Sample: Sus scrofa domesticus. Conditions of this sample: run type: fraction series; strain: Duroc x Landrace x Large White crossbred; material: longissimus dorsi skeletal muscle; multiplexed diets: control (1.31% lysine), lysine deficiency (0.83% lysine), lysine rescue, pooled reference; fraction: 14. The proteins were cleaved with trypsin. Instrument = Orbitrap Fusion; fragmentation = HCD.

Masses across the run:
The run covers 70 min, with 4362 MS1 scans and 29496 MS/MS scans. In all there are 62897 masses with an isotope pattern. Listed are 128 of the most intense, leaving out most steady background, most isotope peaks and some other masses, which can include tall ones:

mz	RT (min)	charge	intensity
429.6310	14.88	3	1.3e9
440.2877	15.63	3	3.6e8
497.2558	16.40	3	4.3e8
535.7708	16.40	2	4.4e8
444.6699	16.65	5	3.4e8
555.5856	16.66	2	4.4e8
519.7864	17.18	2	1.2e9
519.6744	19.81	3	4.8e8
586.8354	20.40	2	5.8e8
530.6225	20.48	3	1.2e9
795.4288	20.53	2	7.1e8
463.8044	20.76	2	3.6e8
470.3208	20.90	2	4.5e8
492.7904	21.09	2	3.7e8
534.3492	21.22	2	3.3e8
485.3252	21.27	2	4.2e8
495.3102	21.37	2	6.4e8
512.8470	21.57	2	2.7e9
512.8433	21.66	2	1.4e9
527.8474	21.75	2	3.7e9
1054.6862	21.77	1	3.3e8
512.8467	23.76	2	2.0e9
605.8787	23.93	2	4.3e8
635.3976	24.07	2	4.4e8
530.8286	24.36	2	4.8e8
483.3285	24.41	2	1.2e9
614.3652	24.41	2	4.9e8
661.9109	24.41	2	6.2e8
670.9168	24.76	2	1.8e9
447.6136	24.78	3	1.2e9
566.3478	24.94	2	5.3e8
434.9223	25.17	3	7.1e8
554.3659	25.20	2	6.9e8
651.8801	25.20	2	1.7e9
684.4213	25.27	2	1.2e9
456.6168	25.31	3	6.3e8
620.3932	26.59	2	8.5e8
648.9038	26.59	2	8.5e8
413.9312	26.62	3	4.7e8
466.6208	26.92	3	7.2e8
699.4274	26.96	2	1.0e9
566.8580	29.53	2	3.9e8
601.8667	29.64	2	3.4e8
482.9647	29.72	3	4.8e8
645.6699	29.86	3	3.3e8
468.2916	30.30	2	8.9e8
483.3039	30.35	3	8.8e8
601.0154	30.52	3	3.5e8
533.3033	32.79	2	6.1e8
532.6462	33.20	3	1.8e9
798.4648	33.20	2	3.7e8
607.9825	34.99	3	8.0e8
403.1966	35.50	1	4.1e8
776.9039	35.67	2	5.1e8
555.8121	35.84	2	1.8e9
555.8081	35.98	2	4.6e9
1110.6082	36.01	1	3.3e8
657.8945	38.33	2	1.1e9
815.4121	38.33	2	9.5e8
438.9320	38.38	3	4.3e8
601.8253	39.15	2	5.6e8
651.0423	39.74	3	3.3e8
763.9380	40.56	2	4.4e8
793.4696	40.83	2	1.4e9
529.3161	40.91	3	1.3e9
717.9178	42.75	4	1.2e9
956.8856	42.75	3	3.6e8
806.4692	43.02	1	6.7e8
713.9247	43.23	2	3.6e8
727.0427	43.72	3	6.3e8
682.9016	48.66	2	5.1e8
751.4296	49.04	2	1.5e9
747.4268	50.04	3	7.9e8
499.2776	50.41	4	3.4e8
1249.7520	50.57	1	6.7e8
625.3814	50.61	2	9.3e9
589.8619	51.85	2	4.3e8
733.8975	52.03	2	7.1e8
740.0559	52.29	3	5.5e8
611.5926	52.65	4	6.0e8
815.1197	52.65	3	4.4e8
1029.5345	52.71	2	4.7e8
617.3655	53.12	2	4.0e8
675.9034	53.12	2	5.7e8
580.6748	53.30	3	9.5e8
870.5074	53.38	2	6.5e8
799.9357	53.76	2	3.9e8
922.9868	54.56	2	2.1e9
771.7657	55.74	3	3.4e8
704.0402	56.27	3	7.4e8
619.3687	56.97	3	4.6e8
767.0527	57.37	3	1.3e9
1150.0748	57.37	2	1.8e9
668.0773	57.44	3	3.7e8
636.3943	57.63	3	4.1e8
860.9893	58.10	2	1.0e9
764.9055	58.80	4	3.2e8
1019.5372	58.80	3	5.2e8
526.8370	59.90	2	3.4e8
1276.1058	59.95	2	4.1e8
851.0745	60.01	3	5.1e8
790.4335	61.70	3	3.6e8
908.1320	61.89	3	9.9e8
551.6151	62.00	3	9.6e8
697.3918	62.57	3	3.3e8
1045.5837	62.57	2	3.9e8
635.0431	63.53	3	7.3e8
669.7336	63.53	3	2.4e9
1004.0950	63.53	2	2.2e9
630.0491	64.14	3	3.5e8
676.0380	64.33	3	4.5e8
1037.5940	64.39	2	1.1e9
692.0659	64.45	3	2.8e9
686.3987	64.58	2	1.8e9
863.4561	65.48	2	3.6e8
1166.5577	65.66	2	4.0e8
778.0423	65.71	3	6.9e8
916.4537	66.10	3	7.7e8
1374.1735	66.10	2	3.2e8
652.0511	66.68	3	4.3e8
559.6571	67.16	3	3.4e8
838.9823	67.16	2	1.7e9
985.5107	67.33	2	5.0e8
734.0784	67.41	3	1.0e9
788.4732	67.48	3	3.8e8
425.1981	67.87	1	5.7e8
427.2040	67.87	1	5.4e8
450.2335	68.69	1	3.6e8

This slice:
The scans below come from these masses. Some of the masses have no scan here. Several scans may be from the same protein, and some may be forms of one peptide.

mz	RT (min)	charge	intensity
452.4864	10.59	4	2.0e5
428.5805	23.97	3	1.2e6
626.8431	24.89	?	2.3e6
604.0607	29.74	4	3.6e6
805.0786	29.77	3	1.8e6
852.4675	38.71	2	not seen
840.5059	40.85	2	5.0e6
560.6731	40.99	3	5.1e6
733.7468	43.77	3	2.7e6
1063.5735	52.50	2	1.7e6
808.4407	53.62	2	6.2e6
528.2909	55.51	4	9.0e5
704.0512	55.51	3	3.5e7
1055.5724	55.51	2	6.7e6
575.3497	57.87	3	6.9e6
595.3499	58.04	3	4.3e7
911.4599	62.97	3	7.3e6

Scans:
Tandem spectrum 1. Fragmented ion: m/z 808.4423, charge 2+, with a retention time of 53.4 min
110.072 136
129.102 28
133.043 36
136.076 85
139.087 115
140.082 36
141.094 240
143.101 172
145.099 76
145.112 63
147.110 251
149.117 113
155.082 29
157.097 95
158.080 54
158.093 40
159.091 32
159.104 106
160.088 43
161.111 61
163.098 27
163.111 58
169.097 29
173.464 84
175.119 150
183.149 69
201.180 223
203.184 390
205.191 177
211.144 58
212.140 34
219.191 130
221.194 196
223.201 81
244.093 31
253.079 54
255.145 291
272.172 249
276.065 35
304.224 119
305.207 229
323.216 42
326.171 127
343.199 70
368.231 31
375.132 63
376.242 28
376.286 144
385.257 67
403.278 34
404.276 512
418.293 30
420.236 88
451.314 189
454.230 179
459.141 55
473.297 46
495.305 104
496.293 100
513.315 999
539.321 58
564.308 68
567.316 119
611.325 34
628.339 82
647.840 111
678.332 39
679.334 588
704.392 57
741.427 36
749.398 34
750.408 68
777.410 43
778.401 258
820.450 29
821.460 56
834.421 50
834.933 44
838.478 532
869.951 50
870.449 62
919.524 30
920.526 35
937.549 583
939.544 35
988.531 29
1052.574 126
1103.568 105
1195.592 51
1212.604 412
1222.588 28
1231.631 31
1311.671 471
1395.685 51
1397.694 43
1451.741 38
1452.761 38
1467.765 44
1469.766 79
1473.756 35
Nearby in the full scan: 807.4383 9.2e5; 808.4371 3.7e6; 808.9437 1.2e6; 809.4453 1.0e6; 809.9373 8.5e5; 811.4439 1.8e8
Matches:
1. [iTRAQ8plex]-VC[Carbamidomethyl]DVPLDQLPR (99%)
Source protein: Phosphoglycerate mutase (BPGM, A0A8D1S775)
Assignments: 513.315: y4 | 679.334: b3 | 937.549: y8 | 838.478: y7 | 404.276: b1 | 1212.604: y10 | 255.145: y2-NH3 | 778.401: b4 | 272.172: y2 | 454.230: internal-PLDQ | 175.119: y1 | 376.286: a1 | 326.171: internal-PLD | 1052.574: y9 | 567.316: internal-PLDQL | 1103.568: b7 | 495.305: y4-H2O | 496.293: y4-NH3 | 628.339: y5 | 183.149: internal-PL-CO | 564.308: b2 | 750.408: a4 | 385.257: y3 | 375.132: internal-C[Carbamidomethyl]DV | 211.144: internal-PL | 821.460: y7-NH3 | 1195.592: y10-NH3 | 158.093: y1-NH3 | 741.427: y6 | 133.043: Imm-C(cam) | 276.065: internal-C[Carbamidomethyl]D | 920.526: y8-NH3 | 611.325: y5-NH3 | 244.093: internal-DQ | 368.231: y3-NH3 | 1231.631: b8 | 919.524: y8-H2O | 988.531: b6

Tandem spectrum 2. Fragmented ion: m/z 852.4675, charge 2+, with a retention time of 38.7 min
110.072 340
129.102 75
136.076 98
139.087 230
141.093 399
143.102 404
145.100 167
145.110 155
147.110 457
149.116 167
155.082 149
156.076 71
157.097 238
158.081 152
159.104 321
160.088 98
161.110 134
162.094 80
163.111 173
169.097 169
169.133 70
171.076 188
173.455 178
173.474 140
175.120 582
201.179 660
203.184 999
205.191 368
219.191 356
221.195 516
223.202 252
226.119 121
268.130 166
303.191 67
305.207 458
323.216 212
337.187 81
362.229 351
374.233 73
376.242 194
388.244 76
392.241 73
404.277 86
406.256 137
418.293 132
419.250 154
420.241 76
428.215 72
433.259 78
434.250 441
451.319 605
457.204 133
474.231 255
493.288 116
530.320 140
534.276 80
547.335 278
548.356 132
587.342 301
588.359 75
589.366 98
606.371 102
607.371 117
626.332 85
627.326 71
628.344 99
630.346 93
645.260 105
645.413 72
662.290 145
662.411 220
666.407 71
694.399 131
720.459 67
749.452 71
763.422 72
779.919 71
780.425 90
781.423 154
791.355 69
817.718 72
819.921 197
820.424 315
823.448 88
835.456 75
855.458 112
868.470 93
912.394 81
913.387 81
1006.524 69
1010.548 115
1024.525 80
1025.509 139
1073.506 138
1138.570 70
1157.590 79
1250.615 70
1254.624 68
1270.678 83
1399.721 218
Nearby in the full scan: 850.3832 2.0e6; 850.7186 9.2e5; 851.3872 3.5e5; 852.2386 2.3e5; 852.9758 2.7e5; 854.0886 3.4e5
Matches:
1. [iTRAQ8plex]-ELFSSSSPNK[iTRAQ8plex] (90%)
Source protein: Mitochondrial import inner membrane translocase subunit Tim21 (TIMM21, A0A287BDA0)
Assignments: 451.319: y1 | 434.250: b1 | 547.335: b2 | 662.411: y3 | 781.423: b4 | 406.256: a1 | 694.399: b3 | 1010.548: y7 | 868.470: b5 | 1270.678: y9 | 1024.525: b7-H2O | 1157.590: y8 | 763.422: b4-H2O | 627.326: y9-NH3^2 | 666.407: a3 | 749.452: y4

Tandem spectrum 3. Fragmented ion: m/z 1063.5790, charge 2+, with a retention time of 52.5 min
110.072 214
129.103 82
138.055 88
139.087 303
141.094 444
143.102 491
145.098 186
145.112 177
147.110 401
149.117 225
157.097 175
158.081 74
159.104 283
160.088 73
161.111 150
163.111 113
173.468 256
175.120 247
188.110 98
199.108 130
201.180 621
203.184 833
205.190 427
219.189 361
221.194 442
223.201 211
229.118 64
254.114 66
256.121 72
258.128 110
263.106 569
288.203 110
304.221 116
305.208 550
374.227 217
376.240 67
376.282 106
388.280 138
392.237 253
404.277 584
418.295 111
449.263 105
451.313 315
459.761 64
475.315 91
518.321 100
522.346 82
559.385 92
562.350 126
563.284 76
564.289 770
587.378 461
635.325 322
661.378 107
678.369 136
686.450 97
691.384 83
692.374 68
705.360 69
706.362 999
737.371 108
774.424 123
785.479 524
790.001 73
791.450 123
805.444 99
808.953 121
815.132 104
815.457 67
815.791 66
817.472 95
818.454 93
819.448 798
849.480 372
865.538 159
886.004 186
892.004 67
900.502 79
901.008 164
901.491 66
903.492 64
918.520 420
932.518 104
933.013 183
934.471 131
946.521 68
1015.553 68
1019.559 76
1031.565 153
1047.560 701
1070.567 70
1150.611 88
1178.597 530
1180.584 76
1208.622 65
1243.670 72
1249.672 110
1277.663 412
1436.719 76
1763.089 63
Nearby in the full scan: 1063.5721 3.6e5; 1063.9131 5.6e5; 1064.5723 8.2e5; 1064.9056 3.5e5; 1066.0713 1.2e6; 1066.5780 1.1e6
Matches:
1. [iTRAQ8plex]-SGDAAIVEMVPGK[iTRAQ8plex]P[Oxidation]M (70%)
2. [iTRAQ8plex]-SGDAAIVEMVPGK[iTRAQ8plex]PM[Oxidation] (25%)
The fragments leave the site open.
Source protein: Eukaryotic translation elongation factor 1 alpha 2 (EEF1A2, A0A8D0T428)
Assignments, taking the likeliest candidate: 706.362: b5 | 819.448: b6 | 564.289: b3 | 1047.560: b8 | 263.106: y2 | 1178.597: b9 | 587.378: internal-PGK[iTRAQ8plex] | 918.520: b7 | 1277.663: b10 | 849.480: y5 | 635.325: b4 | 392.237: b1 | 933.013: b13^2 isotope | 678.369: y3-NH3 | 791.450: a6 | 1249.672: a10 | 449.263: b2 | 932.518: b13^2 | 686.450: internal-VPGK[iTRAQ8plex] | 900.502: b7-H2O | 1019.559: a8 | 1208.622: y8

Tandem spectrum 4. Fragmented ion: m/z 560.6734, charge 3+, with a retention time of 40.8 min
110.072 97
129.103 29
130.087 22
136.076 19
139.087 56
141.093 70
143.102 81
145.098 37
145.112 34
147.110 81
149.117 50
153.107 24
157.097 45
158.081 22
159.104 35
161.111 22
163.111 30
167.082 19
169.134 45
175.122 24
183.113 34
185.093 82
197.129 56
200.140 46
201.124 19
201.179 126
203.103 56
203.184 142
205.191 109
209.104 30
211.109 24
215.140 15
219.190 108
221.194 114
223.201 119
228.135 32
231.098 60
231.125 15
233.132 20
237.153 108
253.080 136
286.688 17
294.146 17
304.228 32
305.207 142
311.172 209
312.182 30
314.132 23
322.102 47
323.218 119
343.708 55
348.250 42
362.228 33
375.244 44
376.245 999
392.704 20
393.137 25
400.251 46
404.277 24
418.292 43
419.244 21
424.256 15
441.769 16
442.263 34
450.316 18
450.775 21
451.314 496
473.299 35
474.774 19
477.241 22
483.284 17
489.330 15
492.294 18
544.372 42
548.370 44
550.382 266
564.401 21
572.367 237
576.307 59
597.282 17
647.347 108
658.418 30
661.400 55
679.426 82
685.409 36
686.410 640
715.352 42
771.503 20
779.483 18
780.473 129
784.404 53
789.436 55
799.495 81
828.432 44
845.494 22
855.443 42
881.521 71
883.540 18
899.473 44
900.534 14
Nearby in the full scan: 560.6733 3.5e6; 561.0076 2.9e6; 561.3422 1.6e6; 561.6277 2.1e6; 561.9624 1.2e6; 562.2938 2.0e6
Matches:
1. [iTRAQ8plex]-APVNITTEVK[iTRAQ8plex] (99%)
Source protein: Eukaryotic translation elongation factor 1 alpha 2 (EEF1A2, A0A8D0T428)
Assignments: 376.245: b1 | 686.410: b4 | 451.314: y1 | 550.382: y2 | 572.367: b3 | 311.172: internal-PVN | 780.473: y4 | 185.093: internal-TT-H2O | 679.426: y3 | 799.495: b5 | 881.521: y5 | 231.098: internal-TE | 197.129: internal-PV | 203.103: internal-TT | 200.140: internal-NI-CO | 169.134: internal-PV-CO | 544.372: a3 | 348.250: a1 | 473.299: b2 | 228.135: internal-NI | 658.418: a4 | 900.534: b6

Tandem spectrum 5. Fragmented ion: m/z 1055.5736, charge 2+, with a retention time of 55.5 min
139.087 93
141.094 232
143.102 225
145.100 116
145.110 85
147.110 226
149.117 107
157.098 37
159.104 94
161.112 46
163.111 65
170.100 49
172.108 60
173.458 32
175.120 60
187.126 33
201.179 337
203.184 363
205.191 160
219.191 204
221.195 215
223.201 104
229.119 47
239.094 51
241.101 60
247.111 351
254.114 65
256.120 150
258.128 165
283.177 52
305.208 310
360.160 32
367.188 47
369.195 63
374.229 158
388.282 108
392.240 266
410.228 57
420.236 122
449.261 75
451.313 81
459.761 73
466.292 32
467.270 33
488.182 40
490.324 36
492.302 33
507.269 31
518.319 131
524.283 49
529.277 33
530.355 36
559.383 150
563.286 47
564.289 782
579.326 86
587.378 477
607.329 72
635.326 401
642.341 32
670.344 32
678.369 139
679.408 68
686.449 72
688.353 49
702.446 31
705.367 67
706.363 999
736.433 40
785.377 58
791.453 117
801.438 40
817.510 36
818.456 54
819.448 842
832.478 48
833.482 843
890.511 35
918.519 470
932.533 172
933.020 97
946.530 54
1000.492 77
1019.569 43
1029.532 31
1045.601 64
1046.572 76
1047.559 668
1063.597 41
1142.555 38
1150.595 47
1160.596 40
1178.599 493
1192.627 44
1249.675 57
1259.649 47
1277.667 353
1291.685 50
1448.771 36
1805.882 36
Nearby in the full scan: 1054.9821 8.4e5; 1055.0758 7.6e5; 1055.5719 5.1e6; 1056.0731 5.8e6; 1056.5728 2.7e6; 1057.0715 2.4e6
Matches:
1. [iTRAQ8plex]-SGDAAIVEMVPGK[iTRAQ8plex]PM (99%)
Source protein: Eukaryotic translation elongation factor 1 alpha 2 (EEF1A2, A0A8D0T428)
Assignments: 706.363: b5 | 833.482: y5 | 819.448: b6 | 564.289: b3 | 1047.559: b8 | 1178.599: b9 | 587.378: internal-PGK[iTRAQ8plex] | 918.519: b7 | 635.326: b4 | 1277.667: b10 | 247.111: y2 | 392.240: b1 | 932.533: b13^2 | 678.369: a5 | 791.453: a6 | 1046.572: prec-H2O^2 | 449.261: b2 | 607.329: a4 | 686.449: internal-VPGK[iTRAQ8plex] | 679.408: y3 | 1249.675: a10 | 1291.685: y9 | 688.353: b5-H2O | 1259.649: b10-H2O | 1150.595: a9 | 229.119: internal-VE | 1192.627: y8 | 1019.569: a8 | 1063.597: y7 | 801.438: b6-H2O | 1160.596: b9-H2O | 736.433: y4 | 530.355: internal-K[iTRAQ8plex]P | 490.324: internal-GK[iTRAQ8plex] | 360.160: internal-VEM | 1029.532: b8-H2O

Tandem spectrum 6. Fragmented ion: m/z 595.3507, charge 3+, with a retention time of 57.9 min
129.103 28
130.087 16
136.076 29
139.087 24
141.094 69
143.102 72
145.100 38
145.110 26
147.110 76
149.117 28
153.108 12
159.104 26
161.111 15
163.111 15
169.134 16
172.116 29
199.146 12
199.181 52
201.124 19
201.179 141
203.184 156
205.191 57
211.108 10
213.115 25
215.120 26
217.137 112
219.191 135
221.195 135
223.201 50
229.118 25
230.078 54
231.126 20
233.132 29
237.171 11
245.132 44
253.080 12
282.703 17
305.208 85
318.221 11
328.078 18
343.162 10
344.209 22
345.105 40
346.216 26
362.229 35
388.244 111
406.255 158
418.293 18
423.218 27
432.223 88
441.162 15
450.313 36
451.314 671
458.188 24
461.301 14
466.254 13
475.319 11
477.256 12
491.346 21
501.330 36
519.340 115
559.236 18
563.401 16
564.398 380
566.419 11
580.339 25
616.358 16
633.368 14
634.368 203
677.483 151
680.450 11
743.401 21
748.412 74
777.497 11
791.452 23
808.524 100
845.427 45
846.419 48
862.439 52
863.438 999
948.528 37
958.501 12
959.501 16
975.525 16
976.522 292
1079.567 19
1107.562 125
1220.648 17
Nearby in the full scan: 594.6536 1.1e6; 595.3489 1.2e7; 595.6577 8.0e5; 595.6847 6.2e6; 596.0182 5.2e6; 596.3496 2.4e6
Matches:
1. [iTRAQ8plex]-QRC[Carbamidomethyl]NLMIIK[iTRAQ8plex] (20%)
2. [iTRAQ8plex]-QRC[Carbamidomethyl]NMLIIK[iTRAQ8plex] (10%)
These differ by one swap of neighbours.
Assignments, taking the likeliest candidate: 863.438: b4 | 451.314: y1 | 564.398: y2 | 976.522: b5 | 677.483: y3 | 1107.562: b6 | 217.137: internal-LM-CO | 808.524: y4 | 432.223: b4^2 | 305.208: intact tag | 846.419: b4-NH3 | 845.427: b4-H2O | 245.132: internal-LM | 948.528: a5 | 423.218: b4-H2O^2 | 1079.567: a6 | 282.703: y2^2 | 1220.648: b7 | 959.501: b5-NH3 | 461.301: y5^2

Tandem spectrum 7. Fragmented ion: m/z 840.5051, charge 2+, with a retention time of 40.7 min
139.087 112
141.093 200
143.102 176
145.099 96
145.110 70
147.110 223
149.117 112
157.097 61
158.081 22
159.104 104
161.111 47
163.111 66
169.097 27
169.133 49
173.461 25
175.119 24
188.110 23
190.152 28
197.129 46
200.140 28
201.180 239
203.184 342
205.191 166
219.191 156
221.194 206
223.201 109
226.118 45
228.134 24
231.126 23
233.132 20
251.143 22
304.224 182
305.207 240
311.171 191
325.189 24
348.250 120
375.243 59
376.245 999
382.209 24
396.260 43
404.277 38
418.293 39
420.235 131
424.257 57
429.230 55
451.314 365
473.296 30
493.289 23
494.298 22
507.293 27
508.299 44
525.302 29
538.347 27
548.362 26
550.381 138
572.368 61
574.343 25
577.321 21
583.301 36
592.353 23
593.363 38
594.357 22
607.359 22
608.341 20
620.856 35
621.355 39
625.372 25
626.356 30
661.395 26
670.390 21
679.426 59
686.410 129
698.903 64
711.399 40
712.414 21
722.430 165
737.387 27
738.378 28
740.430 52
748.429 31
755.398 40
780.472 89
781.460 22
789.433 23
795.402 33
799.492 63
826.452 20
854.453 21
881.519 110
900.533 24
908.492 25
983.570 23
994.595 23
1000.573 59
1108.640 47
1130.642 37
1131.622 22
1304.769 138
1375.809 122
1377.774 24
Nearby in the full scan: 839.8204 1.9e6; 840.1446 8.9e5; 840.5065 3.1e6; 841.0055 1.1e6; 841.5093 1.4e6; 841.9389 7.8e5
The same neutral mass as scan 4, in a different charge state and at about the same time. Shared peaks include that scan's b4, b5, b6, y1, y2, y3, y4 and y5.
Matches:
1. [iTRAQ8plex]-APVNITTEVK[iTRAQ8plex] (99%)
Source protein: Eukaryotic translation elongation factor 1 alpha 2 (EEF1A2, A0A8D0T428)
Assignments: 376.245: b1 | 451.314: y1 | 311.171: internal-PVN | 1304.769: y9 | 550.381: y2 | 686.410: b4 | 348.250: a1 | 881.519: y5 | 780.472: y4 | 799.492: b5 | 572.368: b3 | 679.426: y3 | 1108.640: y7 | 1130.642: b8 | 473.296: b2 | 525.302: internal-PVNIT | 900.533: b6 | 983.570: b7-H2O | 994.595: y6

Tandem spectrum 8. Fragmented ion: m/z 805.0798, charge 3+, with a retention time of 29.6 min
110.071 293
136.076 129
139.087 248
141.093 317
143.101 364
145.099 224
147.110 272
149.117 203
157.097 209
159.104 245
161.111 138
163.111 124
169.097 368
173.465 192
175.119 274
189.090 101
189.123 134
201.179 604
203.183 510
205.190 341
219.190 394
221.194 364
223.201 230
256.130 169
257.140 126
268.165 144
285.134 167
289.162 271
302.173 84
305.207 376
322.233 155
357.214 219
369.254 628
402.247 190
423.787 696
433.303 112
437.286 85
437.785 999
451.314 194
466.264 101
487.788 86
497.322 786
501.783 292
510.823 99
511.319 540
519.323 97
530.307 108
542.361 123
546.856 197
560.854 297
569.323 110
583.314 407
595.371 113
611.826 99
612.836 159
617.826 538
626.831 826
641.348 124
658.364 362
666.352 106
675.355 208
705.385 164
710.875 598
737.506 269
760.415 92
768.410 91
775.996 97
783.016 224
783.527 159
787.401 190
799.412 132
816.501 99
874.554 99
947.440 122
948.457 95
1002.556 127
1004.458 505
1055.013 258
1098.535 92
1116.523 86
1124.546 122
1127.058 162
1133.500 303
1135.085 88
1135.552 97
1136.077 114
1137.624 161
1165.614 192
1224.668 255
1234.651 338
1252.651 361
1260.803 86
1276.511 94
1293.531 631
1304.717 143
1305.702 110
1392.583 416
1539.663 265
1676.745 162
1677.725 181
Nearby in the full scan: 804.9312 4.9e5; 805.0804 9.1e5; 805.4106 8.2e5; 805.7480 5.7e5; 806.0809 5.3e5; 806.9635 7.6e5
Matches:
1. [iTRAQ8plex]-K[iTRAQ8plex]HFVC[Carbamidomethyl]EGC[Carbamidomethyl]EQQLGGR (99%)
Source protein: LIM and cysteine-rich domains protein 1 (LMCD1, Q5PXT2)
Assignments: 437.785: b2^2 | 1293.531: y11 | 369.254: b1^2 | 511.319: b3^2 | 1004.458: y9 | 1392.583: y12 | 658.364: y6 | 1133.500: y10 | 560.854: b4^2 | 110.071: Imm-H | 175.119: y1 | 289.162: y3 | 737.506: b1 | 1539.663: y13 | 402.247: y4 | 787.401: y7 | 705.385: b6^2 | 1676.745: y14 | 799.412: prec-NH3^3 | 257.140: y5-NH3^2 | 641.348: y6-NH3 | 947.440: y8 | 530.307: y5 | 1276.511: y11-NH3

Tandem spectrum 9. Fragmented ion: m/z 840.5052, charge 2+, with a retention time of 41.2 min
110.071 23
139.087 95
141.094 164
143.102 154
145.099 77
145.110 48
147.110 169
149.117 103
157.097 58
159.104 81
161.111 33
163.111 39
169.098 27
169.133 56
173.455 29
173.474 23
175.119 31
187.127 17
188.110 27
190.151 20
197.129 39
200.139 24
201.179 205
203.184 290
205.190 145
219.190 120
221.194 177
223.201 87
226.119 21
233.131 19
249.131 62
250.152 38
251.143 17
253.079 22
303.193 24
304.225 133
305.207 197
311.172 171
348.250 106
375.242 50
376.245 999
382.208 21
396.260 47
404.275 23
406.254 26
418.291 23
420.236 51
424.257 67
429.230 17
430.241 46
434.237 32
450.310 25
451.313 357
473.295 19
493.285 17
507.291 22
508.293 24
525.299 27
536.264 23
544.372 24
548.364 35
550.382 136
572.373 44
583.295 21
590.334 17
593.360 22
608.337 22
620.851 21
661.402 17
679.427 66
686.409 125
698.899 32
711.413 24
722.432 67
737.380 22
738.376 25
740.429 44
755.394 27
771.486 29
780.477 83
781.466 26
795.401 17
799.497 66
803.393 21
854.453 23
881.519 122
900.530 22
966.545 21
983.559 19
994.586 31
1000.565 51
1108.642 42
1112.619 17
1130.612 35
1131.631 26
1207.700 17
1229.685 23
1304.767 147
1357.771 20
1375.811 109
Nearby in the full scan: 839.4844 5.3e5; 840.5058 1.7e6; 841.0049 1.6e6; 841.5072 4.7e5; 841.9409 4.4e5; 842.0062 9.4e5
The same precursor as scan 7 and at about the same time. Shared peaks include that scan's y1, y2, y3, y4, y5, y6, y7 and y9.
Matches:
1. [iTRAQ8plex]-APVNITTEVK[iTRAQ8plex] (99%)
Source protein: Eukaryotic translation elongation factor 1 alpha 2 (EEF1A2, A0A8D0T428)
Assignments: 376.245: b1 | 451.313: y1 | 311.172: internal-PVN | 1304.767: y9 | 550.382: y2 | 686.409: b4 | 881.519: y5 | 348.250: a1 | 780.477: y4 | 679.427: y3 | 799.497: b5 | 572.373: b3 | 1108.642: y7 | 1130.612: b8 | 994.586: y6 | 525.299: internal-PVNIT | 781.466: b5-H2O | 544.372: a3 | 1229.685: b9 | 900.530: b6 | 983.559: b7-H2O | 473.295: b2 | 1112.619: b8-H2O | 661.402: y3-H2O | 1207.700: y8

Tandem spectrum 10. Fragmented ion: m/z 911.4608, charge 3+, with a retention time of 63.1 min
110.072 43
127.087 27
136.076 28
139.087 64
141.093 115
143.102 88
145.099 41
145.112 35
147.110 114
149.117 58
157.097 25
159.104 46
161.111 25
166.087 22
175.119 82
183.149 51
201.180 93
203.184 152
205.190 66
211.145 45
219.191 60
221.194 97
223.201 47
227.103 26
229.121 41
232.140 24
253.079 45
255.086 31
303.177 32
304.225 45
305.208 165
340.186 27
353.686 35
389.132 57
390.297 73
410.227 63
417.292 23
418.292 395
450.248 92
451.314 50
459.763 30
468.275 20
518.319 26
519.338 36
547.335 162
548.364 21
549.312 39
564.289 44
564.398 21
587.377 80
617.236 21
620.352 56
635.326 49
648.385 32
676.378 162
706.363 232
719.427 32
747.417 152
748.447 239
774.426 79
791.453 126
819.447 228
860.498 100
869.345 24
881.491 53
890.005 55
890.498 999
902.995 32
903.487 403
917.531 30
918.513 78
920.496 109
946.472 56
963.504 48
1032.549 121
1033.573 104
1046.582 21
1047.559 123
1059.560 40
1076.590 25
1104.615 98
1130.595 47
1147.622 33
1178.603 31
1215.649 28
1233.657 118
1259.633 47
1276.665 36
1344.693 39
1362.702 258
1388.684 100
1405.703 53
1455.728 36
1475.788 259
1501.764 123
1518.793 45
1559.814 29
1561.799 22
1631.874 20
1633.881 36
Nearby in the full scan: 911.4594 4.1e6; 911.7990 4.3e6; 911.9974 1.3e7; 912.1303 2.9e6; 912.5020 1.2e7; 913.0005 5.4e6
Compared with scan 5, this peptide measures about 622.23 Da heavier. Recurring here: that scan's b3, b4, b5, b6, b7, b8 and b9. Moved by the same mass: that scan's y2 to 869.345 (y7 here), y5 to 1455.728 (y10 here).
Matches:
1. [iTRAQ8plex]-SGDAAIVEMVPGK[iTRAQ8plex]PMC[Carbamidomethyl]VESF (90%)
Source protein: Eukaryotic translation elongation factor 1 alpha 2 (EEF1A2, A0A8D0T428)
Assignments: 706.363: b5 | 819.447: b6 | 791.453: a6 | 1047.559: b8 | 918.513: b7 | 635.326: b4 | 564.289: b3 | 1455.728: y10 | 1178.603: b9 | 869.345: y7 | 166.087: y1

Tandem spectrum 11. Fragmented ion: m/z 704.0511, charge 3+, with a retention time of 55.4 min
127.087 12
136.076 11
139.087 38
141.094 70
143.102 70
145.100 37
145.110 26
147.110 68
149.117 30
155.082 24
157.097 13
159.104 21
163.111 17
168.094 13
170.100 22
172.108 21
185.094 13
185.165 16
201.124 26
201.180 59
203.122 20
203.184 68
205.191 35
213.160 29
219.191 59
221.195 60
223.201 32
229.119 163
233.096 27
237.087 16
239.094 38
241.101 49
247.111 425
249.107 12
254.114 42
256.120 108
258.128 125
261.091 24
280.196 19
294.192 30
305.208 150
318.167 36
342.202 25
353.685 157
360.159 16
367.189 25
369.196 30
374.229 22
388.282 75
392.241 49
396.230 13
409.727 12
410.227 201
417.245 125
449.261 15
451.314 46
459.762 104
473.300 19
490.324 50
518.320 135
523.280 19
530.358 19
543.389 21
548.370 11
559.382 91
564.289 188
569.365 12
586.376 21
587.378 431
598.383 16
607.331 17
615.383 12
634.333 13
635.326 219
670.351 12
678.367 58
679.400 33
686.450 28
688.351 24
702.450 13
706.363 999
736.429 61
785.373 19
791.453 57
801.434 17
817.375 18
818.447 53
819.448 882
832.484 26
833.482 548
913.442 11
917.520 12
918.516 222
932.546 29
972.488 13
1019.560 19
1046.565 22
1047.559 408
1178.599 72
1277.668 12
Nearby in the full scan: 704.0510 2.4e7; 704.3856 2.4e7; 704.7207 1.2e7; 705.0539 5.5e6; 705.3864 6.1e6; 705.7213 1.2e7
Same neutral mass as scan 5, at another charge and at about the same time. The peaks in common include that scan's b7, b8, b9, b10, y2, y3, y4 and y5.
Matches:
1. [iTRAQ8plex]-SGDAAIVEMVPGK[iTRAQ8plex]PM (99%)
Source protein: Eukaryotic translation elongation factor 1 alpha 2 (EEF1A2, A0A8D0T428)
Assignments: 706.363: b5 | 819.448: b6 | 833.482: y5 | 587.378: internal-PGK[iTRAQ8plex] | 247.111: y2 | 1047.559: b8 | 918.516: b7 | 635.326: b4 | 564.289: b3 | 229.119: internal-VE | 417.245: y5^2 | 1178.599: b9 | 736.429: y4 | 678.367: a5 | 791.453: a6 | 490.324: internal-GK[iTRAQ8plex] | 392.241: b1 | 679.400: y3 | 932.546: y6 | 213.160: internal-IV | 686.450: internal-VPGK[iTRAQ8plex] | 233.096: internal-EM-CO | 201.124: internal-VE-CO | 342.202: internal-IVE | 688.351: b5-H2O | 261.091: internal-EM | 155.082: internal-PG | 1046.565: y7-NH3 | 530.358: internal-K[iTRAQ8plex]P | 1019.560: a8 | 607.331: a4 | 801.434: b6-H2O | 360.159: internal-VEM | 185.165: internal-IV-CO | 449.261: b2 | 1277.668: b10 | 127.087: internal-PG-CO

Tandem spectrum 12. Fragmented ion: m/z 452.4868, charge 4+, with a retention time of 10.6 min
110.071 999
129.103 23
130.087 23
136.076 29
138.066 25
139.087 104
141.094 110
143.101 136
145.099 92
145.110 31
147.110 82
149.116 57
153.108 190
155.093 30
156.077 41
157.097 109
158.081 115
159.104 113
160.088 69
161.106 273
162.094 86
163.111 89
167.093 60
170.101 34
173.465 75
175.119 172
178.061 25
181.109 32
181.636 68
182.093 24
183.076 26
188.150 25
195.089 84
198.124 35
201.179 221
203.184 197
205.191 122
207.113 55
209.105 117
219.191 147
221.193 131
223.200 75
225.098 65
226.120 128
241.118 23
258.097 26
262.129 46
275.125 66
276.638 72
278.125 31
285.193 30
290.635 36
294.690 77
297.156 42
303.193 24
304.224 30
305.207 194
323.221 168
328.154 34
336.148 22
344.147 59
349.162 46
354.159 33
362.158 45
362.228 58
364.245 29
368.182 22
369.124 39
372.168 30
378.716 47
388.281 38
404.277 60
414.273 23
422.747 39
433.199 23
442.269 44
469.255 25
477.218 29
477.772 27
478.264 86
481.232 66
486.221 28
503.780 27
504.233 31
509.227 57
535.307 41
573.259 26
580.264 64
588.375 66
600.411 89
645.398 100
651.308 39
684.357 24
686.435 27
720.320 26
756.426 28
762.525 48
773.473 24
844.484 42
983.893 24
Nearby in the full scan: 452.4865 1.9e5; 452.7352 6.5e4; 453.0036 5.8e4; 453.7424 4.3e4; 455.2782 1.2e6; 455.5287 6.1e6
Matches:
1. FSHHAASPQAQGHK[iTRAQ8plex] (85%)
Source protein: Sarcoplasmic reticulum histidine-rich calcium-binding protein (A0A481BEI0)
Assignments: 110.071: Imm-H | 645.398: y3 | 478.264: y6-NH3^2 | 294.690: y2^2 | 481.232: a4 | 588.375: y2 | 580.264: b5 | 344.147: internal-SHH-H2O | 509.227: b4 | 207.113: a2 | 378.716: y4-NH3^2 | 362.158: internal-SHH | 844.484: y5 | 297.156: internal-PQA | 535.307: y7^2 | 651.308: b6 | 422.747: y5^2 | 290.635: b5^2 | 354.159: b3-H2O | 372.168: b3 | 756.426: y4-NH3 | 573.259: b11-NH3^2 | 720.320: b7-H2O

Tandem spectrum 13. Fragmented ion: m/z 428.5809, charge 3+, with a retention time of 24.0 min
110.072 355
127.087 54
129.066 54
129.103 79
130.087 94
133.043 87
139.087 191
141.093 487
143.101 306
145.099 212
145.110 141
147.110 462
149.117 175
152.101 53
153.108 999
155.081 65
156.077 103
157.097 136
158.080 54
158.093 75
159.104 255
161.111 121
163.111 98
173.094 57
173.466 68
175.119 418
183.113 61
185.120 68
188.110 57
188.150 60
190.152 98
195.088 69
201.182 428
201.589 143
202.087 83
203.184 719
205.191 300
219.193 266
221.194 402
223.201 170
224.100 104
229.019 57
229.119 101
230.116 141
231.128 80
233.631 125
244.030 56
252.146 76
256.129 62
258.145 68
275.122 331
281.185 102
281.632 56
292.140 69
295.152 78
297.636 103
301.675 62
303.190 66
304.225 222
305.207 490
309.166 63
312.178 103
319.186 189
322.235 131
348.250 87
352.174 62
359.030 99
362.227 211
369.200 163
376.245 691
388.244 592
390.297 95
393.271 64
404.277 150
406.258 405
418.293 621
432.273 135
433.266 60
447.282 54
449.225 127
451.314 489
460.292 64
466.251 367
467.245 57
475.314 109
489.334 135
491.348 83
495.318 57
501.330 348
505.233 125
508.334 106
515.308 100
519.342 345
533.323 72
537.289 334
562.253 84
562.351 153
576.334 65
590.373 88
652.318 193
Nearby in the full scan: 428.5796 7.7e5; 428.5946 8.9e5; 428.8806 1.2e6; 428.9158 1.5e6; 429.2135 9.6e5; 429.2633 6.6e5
Matches:
1. [iTRAQ8plex]-TIIDAPGHR (99%)
Source protein: Eukaryotic translation elongation factor 1 alpha 2 (EEF1A2, A0A8D0T428)
Assignments: 175.119: y1 | 406.258: b1 | 466.251: y4 | 110.072: Imm-H | 501.330: b2-H2O | 519.342: b2 | 537.289: y5 | 652.318: y6 | 369.200: y3 | 449.225: y4-NH3 | 233.631: y4^2 | 312.178: y2 | 491.348: a2 | 295.152: y2-NH3 | 158.093: y1-NH3 | 352.174: y3-NH3

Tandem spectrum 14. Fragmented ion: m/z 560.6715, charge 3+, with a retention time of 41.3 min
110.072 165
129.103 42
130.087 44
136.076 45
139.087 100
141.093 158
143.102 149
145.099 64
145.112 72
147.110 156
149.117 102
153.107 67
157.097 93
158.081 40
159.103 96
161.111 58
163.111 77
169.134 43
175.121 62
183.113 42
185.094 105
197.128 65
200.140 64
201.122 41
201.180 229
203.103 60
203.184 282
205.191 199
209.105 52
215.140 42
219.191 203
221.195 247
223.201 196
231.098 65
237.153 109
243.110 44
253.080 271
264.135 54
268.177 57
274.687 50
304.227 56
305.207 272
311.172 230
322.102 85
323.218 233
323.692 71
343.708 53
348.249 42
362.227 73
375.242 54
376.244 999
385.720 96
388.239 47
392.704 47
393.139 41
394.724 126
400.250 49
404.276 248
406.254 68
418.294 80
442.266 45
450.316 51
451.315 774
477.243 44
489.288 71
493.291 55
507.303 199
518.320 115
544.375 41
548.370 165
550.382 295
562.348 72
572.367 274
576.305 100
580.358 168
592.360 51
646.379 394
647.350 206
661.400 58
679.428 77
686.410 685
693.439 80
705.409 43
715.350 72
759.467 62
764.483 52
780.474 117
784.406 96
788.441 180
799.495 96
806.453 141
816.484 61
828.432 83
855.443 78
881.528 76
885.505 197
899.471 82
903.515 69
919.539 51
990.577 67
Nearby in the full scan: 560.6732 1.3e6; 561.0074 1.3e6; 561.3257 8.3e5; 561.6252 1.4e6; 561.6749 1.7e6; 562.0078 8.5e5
Same neutral mass as scan 7, in a different charge state. Shared peaks include scan 7's b3, b4, b5, y1, y2, y3, y4 and y5.
Matches:
1. [iTRAQ8plex]-APVNITTEVK[iTRAQ8plex] (99%)
Source protein: Eukaryotic translation elongation factor 1 alpha 2 (EEF1A2, A0A8D0T428)
Assignments: 376.244: b1 | 451.315: y1 | 686.410: b4 | 550.382: y2 | 572.367: b3 | 311.172: internal-PVN | 780.474: y4 | 799.495: b5 | 679.428: y3 | 881.528: y5 | 489.288: y6-NH3^2 | 348.249: a1 | 544.375: a3

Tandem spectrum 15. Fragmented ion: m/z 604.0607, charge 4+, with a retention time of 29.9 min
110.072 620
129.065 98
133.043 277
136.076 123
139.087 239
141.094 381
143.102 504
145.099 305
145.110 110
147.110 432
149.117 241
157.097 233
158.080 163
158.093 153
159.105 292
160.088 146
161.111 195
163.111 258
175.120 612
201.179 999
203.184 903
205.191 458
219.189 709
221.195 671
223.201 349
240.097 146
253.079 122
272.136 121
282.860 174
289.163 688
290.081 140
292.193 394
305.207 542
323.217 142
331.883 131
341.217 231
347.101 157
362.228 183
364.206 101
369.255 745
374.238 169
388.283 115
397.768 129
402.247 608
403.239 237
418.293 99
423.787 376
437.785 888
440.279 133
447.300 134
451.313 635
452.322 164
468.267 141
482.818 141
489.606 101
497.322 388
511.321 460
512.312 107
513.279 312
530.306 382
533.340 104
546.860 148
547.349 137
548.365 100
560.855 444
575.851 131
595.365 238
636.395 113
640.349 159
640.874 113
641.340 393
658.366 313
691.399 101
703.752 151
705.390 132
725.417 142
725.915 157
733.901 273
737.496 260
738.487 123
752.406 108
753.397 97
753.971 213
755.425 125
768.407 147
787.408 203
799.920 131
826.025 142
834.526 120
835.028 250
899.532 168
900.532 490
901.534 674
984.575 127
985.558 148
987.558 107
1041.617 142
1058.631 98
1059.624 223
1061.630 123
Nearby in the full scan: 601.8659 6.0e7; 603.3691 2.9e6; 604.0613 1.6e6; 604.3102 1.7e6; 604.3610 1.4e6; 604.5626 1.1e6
The same neutral mass as scan 8, in a different charge state and at about the same time. Shared peaks include scan 8's b4^2, b6^2, y1, y3, y4, y5, y6 and y7.
Matches:
1. [iTRAQ8plex]-K[iTRAQ8plex]HFVC[Carbamidomethyl]EGC[Carbamidomethyl]EQQLGGR (99%)
Source protein: LIM and cysteine-rich domains protein 1 (LMCD1, Q5PXT2)
Assignments: 437.785: b2^2 | 369.255: b1^2 | 289.163: y3 | 110.072: Imm-H | 175.120: y1 | 402.247: y4 | 511.321: b3^2 | 560.855: b4^2 | 292.193: b2^3 | 641.340: y6-NH3 | 530.306: y5 | 658.366: y6 | 513.279: y5-NH3 | 133.043: Imm-C(cam) | 733.901: b7^2 | 341.217: b3^3 | 787.408: y7 | 374.238: b4^3 | 347.101: internal-C[Carbamidomethyl]EG | 158.093: y1-NH3 | 705.390: b6^2 | 272.136: y3-NH3 | 640.874: b5^2 | 489.606: b7^3

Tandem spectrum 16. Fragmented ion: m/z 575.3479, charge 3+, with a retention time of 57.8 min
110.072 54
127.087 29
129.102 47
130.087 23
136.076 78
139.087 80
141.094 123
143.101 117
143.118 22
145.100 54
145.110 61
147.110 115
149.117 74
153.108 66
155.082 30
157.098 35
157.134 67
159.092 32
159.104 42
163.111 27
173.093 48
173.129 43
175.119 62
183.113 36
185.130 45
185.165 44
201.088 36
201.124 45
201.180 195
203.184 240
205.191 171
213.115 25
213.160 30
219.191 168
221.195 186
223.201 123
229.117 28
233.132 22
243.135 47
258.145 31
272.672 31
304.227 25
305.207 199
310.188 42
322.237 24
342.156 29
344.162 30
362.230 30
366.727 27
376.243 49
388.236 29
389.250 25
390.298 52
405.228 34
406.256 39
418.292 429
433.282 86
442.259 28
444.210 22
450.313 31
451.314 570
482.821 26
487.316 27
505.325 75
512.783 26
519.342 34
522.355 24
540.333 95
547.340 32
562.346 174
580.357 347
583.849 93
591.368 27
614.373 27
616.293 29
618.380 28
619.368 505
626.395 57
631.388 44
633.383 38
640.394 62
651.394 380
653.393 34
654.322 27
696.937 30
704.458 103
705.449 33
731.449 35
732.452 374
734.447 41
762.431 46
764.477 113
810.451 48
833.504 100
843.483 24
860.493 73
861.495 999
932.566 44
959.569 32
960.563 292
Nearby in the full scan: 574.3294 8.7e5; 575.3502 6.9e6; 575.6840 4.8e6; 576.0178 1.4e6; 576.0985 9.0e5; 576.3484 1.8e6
Matches:
1. [iTRAQ8plex]-ISGGLEVLAEK[iTRAQ8plex] (99%)
Source protein: Acidic leucine-rich nuclear phosphoprotein 32 family member (A0A8D1T3A8)
Assignments: 861.495: b6 | 451.314: y1 | 619.368: b4 | 418.292: b1 | 651.394: y3 | 732.452: b5 | 580.357: y2 | 960.563: b7 | 562.346: b3 | 764.477: y4 | 704.458: a5 | 833.504: a6 | 505.325: b2 | 390.298: a1 | 173.093: internal-AE-CO | 201.124: internal-EV-CO | 185.165: internal-VL-CO | 932.566: a7 | 633.383: y3-H2O | 201.088: internal-AE | 213.160: internal-VL | 388.236: y8^3 | 229.117: internal-EV | 487.316: b2-H2O | 843.483: b6-H2O

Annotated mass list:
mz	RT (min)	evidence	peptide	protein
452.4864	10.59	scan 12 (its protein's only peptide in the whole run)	FSHHAASPQAQGHK[iTRAQ8plex]	Sarcoplasmic reticulum histidine-rich calcium-binding protein (A0A481BEI0) (rests on one peptide)
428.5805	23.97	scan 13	[iTRAQ8plex]-TIIDAPGHR	EEF1A2
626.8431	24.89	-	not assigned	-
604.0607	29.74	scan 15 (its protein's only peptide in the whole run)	[iTRAQ8plex]-K[iTRAQ8plex]HFVC[Carbamidomethyl]EGC[Carbamidomethyl]EQQLGGR	LMCD1 (rests on one peptide)
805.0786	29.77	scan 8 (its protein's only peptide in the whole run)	[iTRAQ8plex]-K[iTRAQ8plex]HFVC[Carbamidomethyl]EGC[Carbamidomethyl]EQQLGGR	LMCD1 (rests on one peptide)
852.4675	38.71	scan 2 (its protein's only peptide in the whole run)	[iTRAQ8plex]-ELFSSSSPNK[iTRAQ8plex]	TIMM21 (rests on one peptide)
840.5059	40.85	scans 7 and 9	[iTRAQ8plex]-APVNITTEVK[iTRAQ8plex]	EEF1A2
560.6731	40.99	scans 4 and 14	[iTRAQ8plex]-APVNITTEVK[iTRAQ8plex]	EEF1A2
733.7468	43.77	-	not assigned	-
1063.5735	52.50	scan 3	[iTRAQ8plex]-SGDAAIVEMVPGK[iTRAQ8plex]P[Oxidation]M (site uncertain)	EEF1A2
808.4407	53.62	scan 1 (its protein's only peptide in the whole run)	[iTRAQ8plex]-VC[Carbamidomethyl]DVPLDQLPR	BPGM (rests on one peptide)
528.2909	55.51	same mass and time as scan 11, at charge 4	[iTRAQ8plex]-SGDAAIVEMVPGK[iTRAQ8plex]PM	EEF1A2
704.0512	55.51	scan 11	[iTRAQ8plex]-SGDAAIVEMVPGK[iTRAQ8plex]PM	EEF1A2
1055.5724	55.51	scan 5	[iTRAQ8plex]-SGDAAIVEMVPGK[iTRAQ8plex]PM	EEF1A2
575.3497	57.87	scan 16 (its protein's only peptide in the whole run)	[iTRAQ8plex]-ISGGLEVLAEK[iTRAQ8plex]	Acidic leucine-rich nuclear phosphoprotein 32 family member (A0A8D1T3A8) (rests on one peptide)
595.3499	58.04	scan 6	[iTRAQ8plex]-QRC[Carbamidomethyl]NLMIIK[iTRAQ8plex] (only a guess)	-
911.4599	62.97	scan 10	[iTRAQ8plex]-SGDAAIVEMVPGK[iTRAQ8plex]PMC[Carbamidomethyl]VESF	EEF1A2

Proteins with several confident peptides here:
- Scans 3, 4, 5, 7, 9, 10, 11, 13 and 14: 4 peptides of Eukaryotic translation elongation factor 1 alpha 2 (EEF1A2, A0A8D0T428). These scans cover residues 273-281, 466-475 and 581-600 of its 648 residues.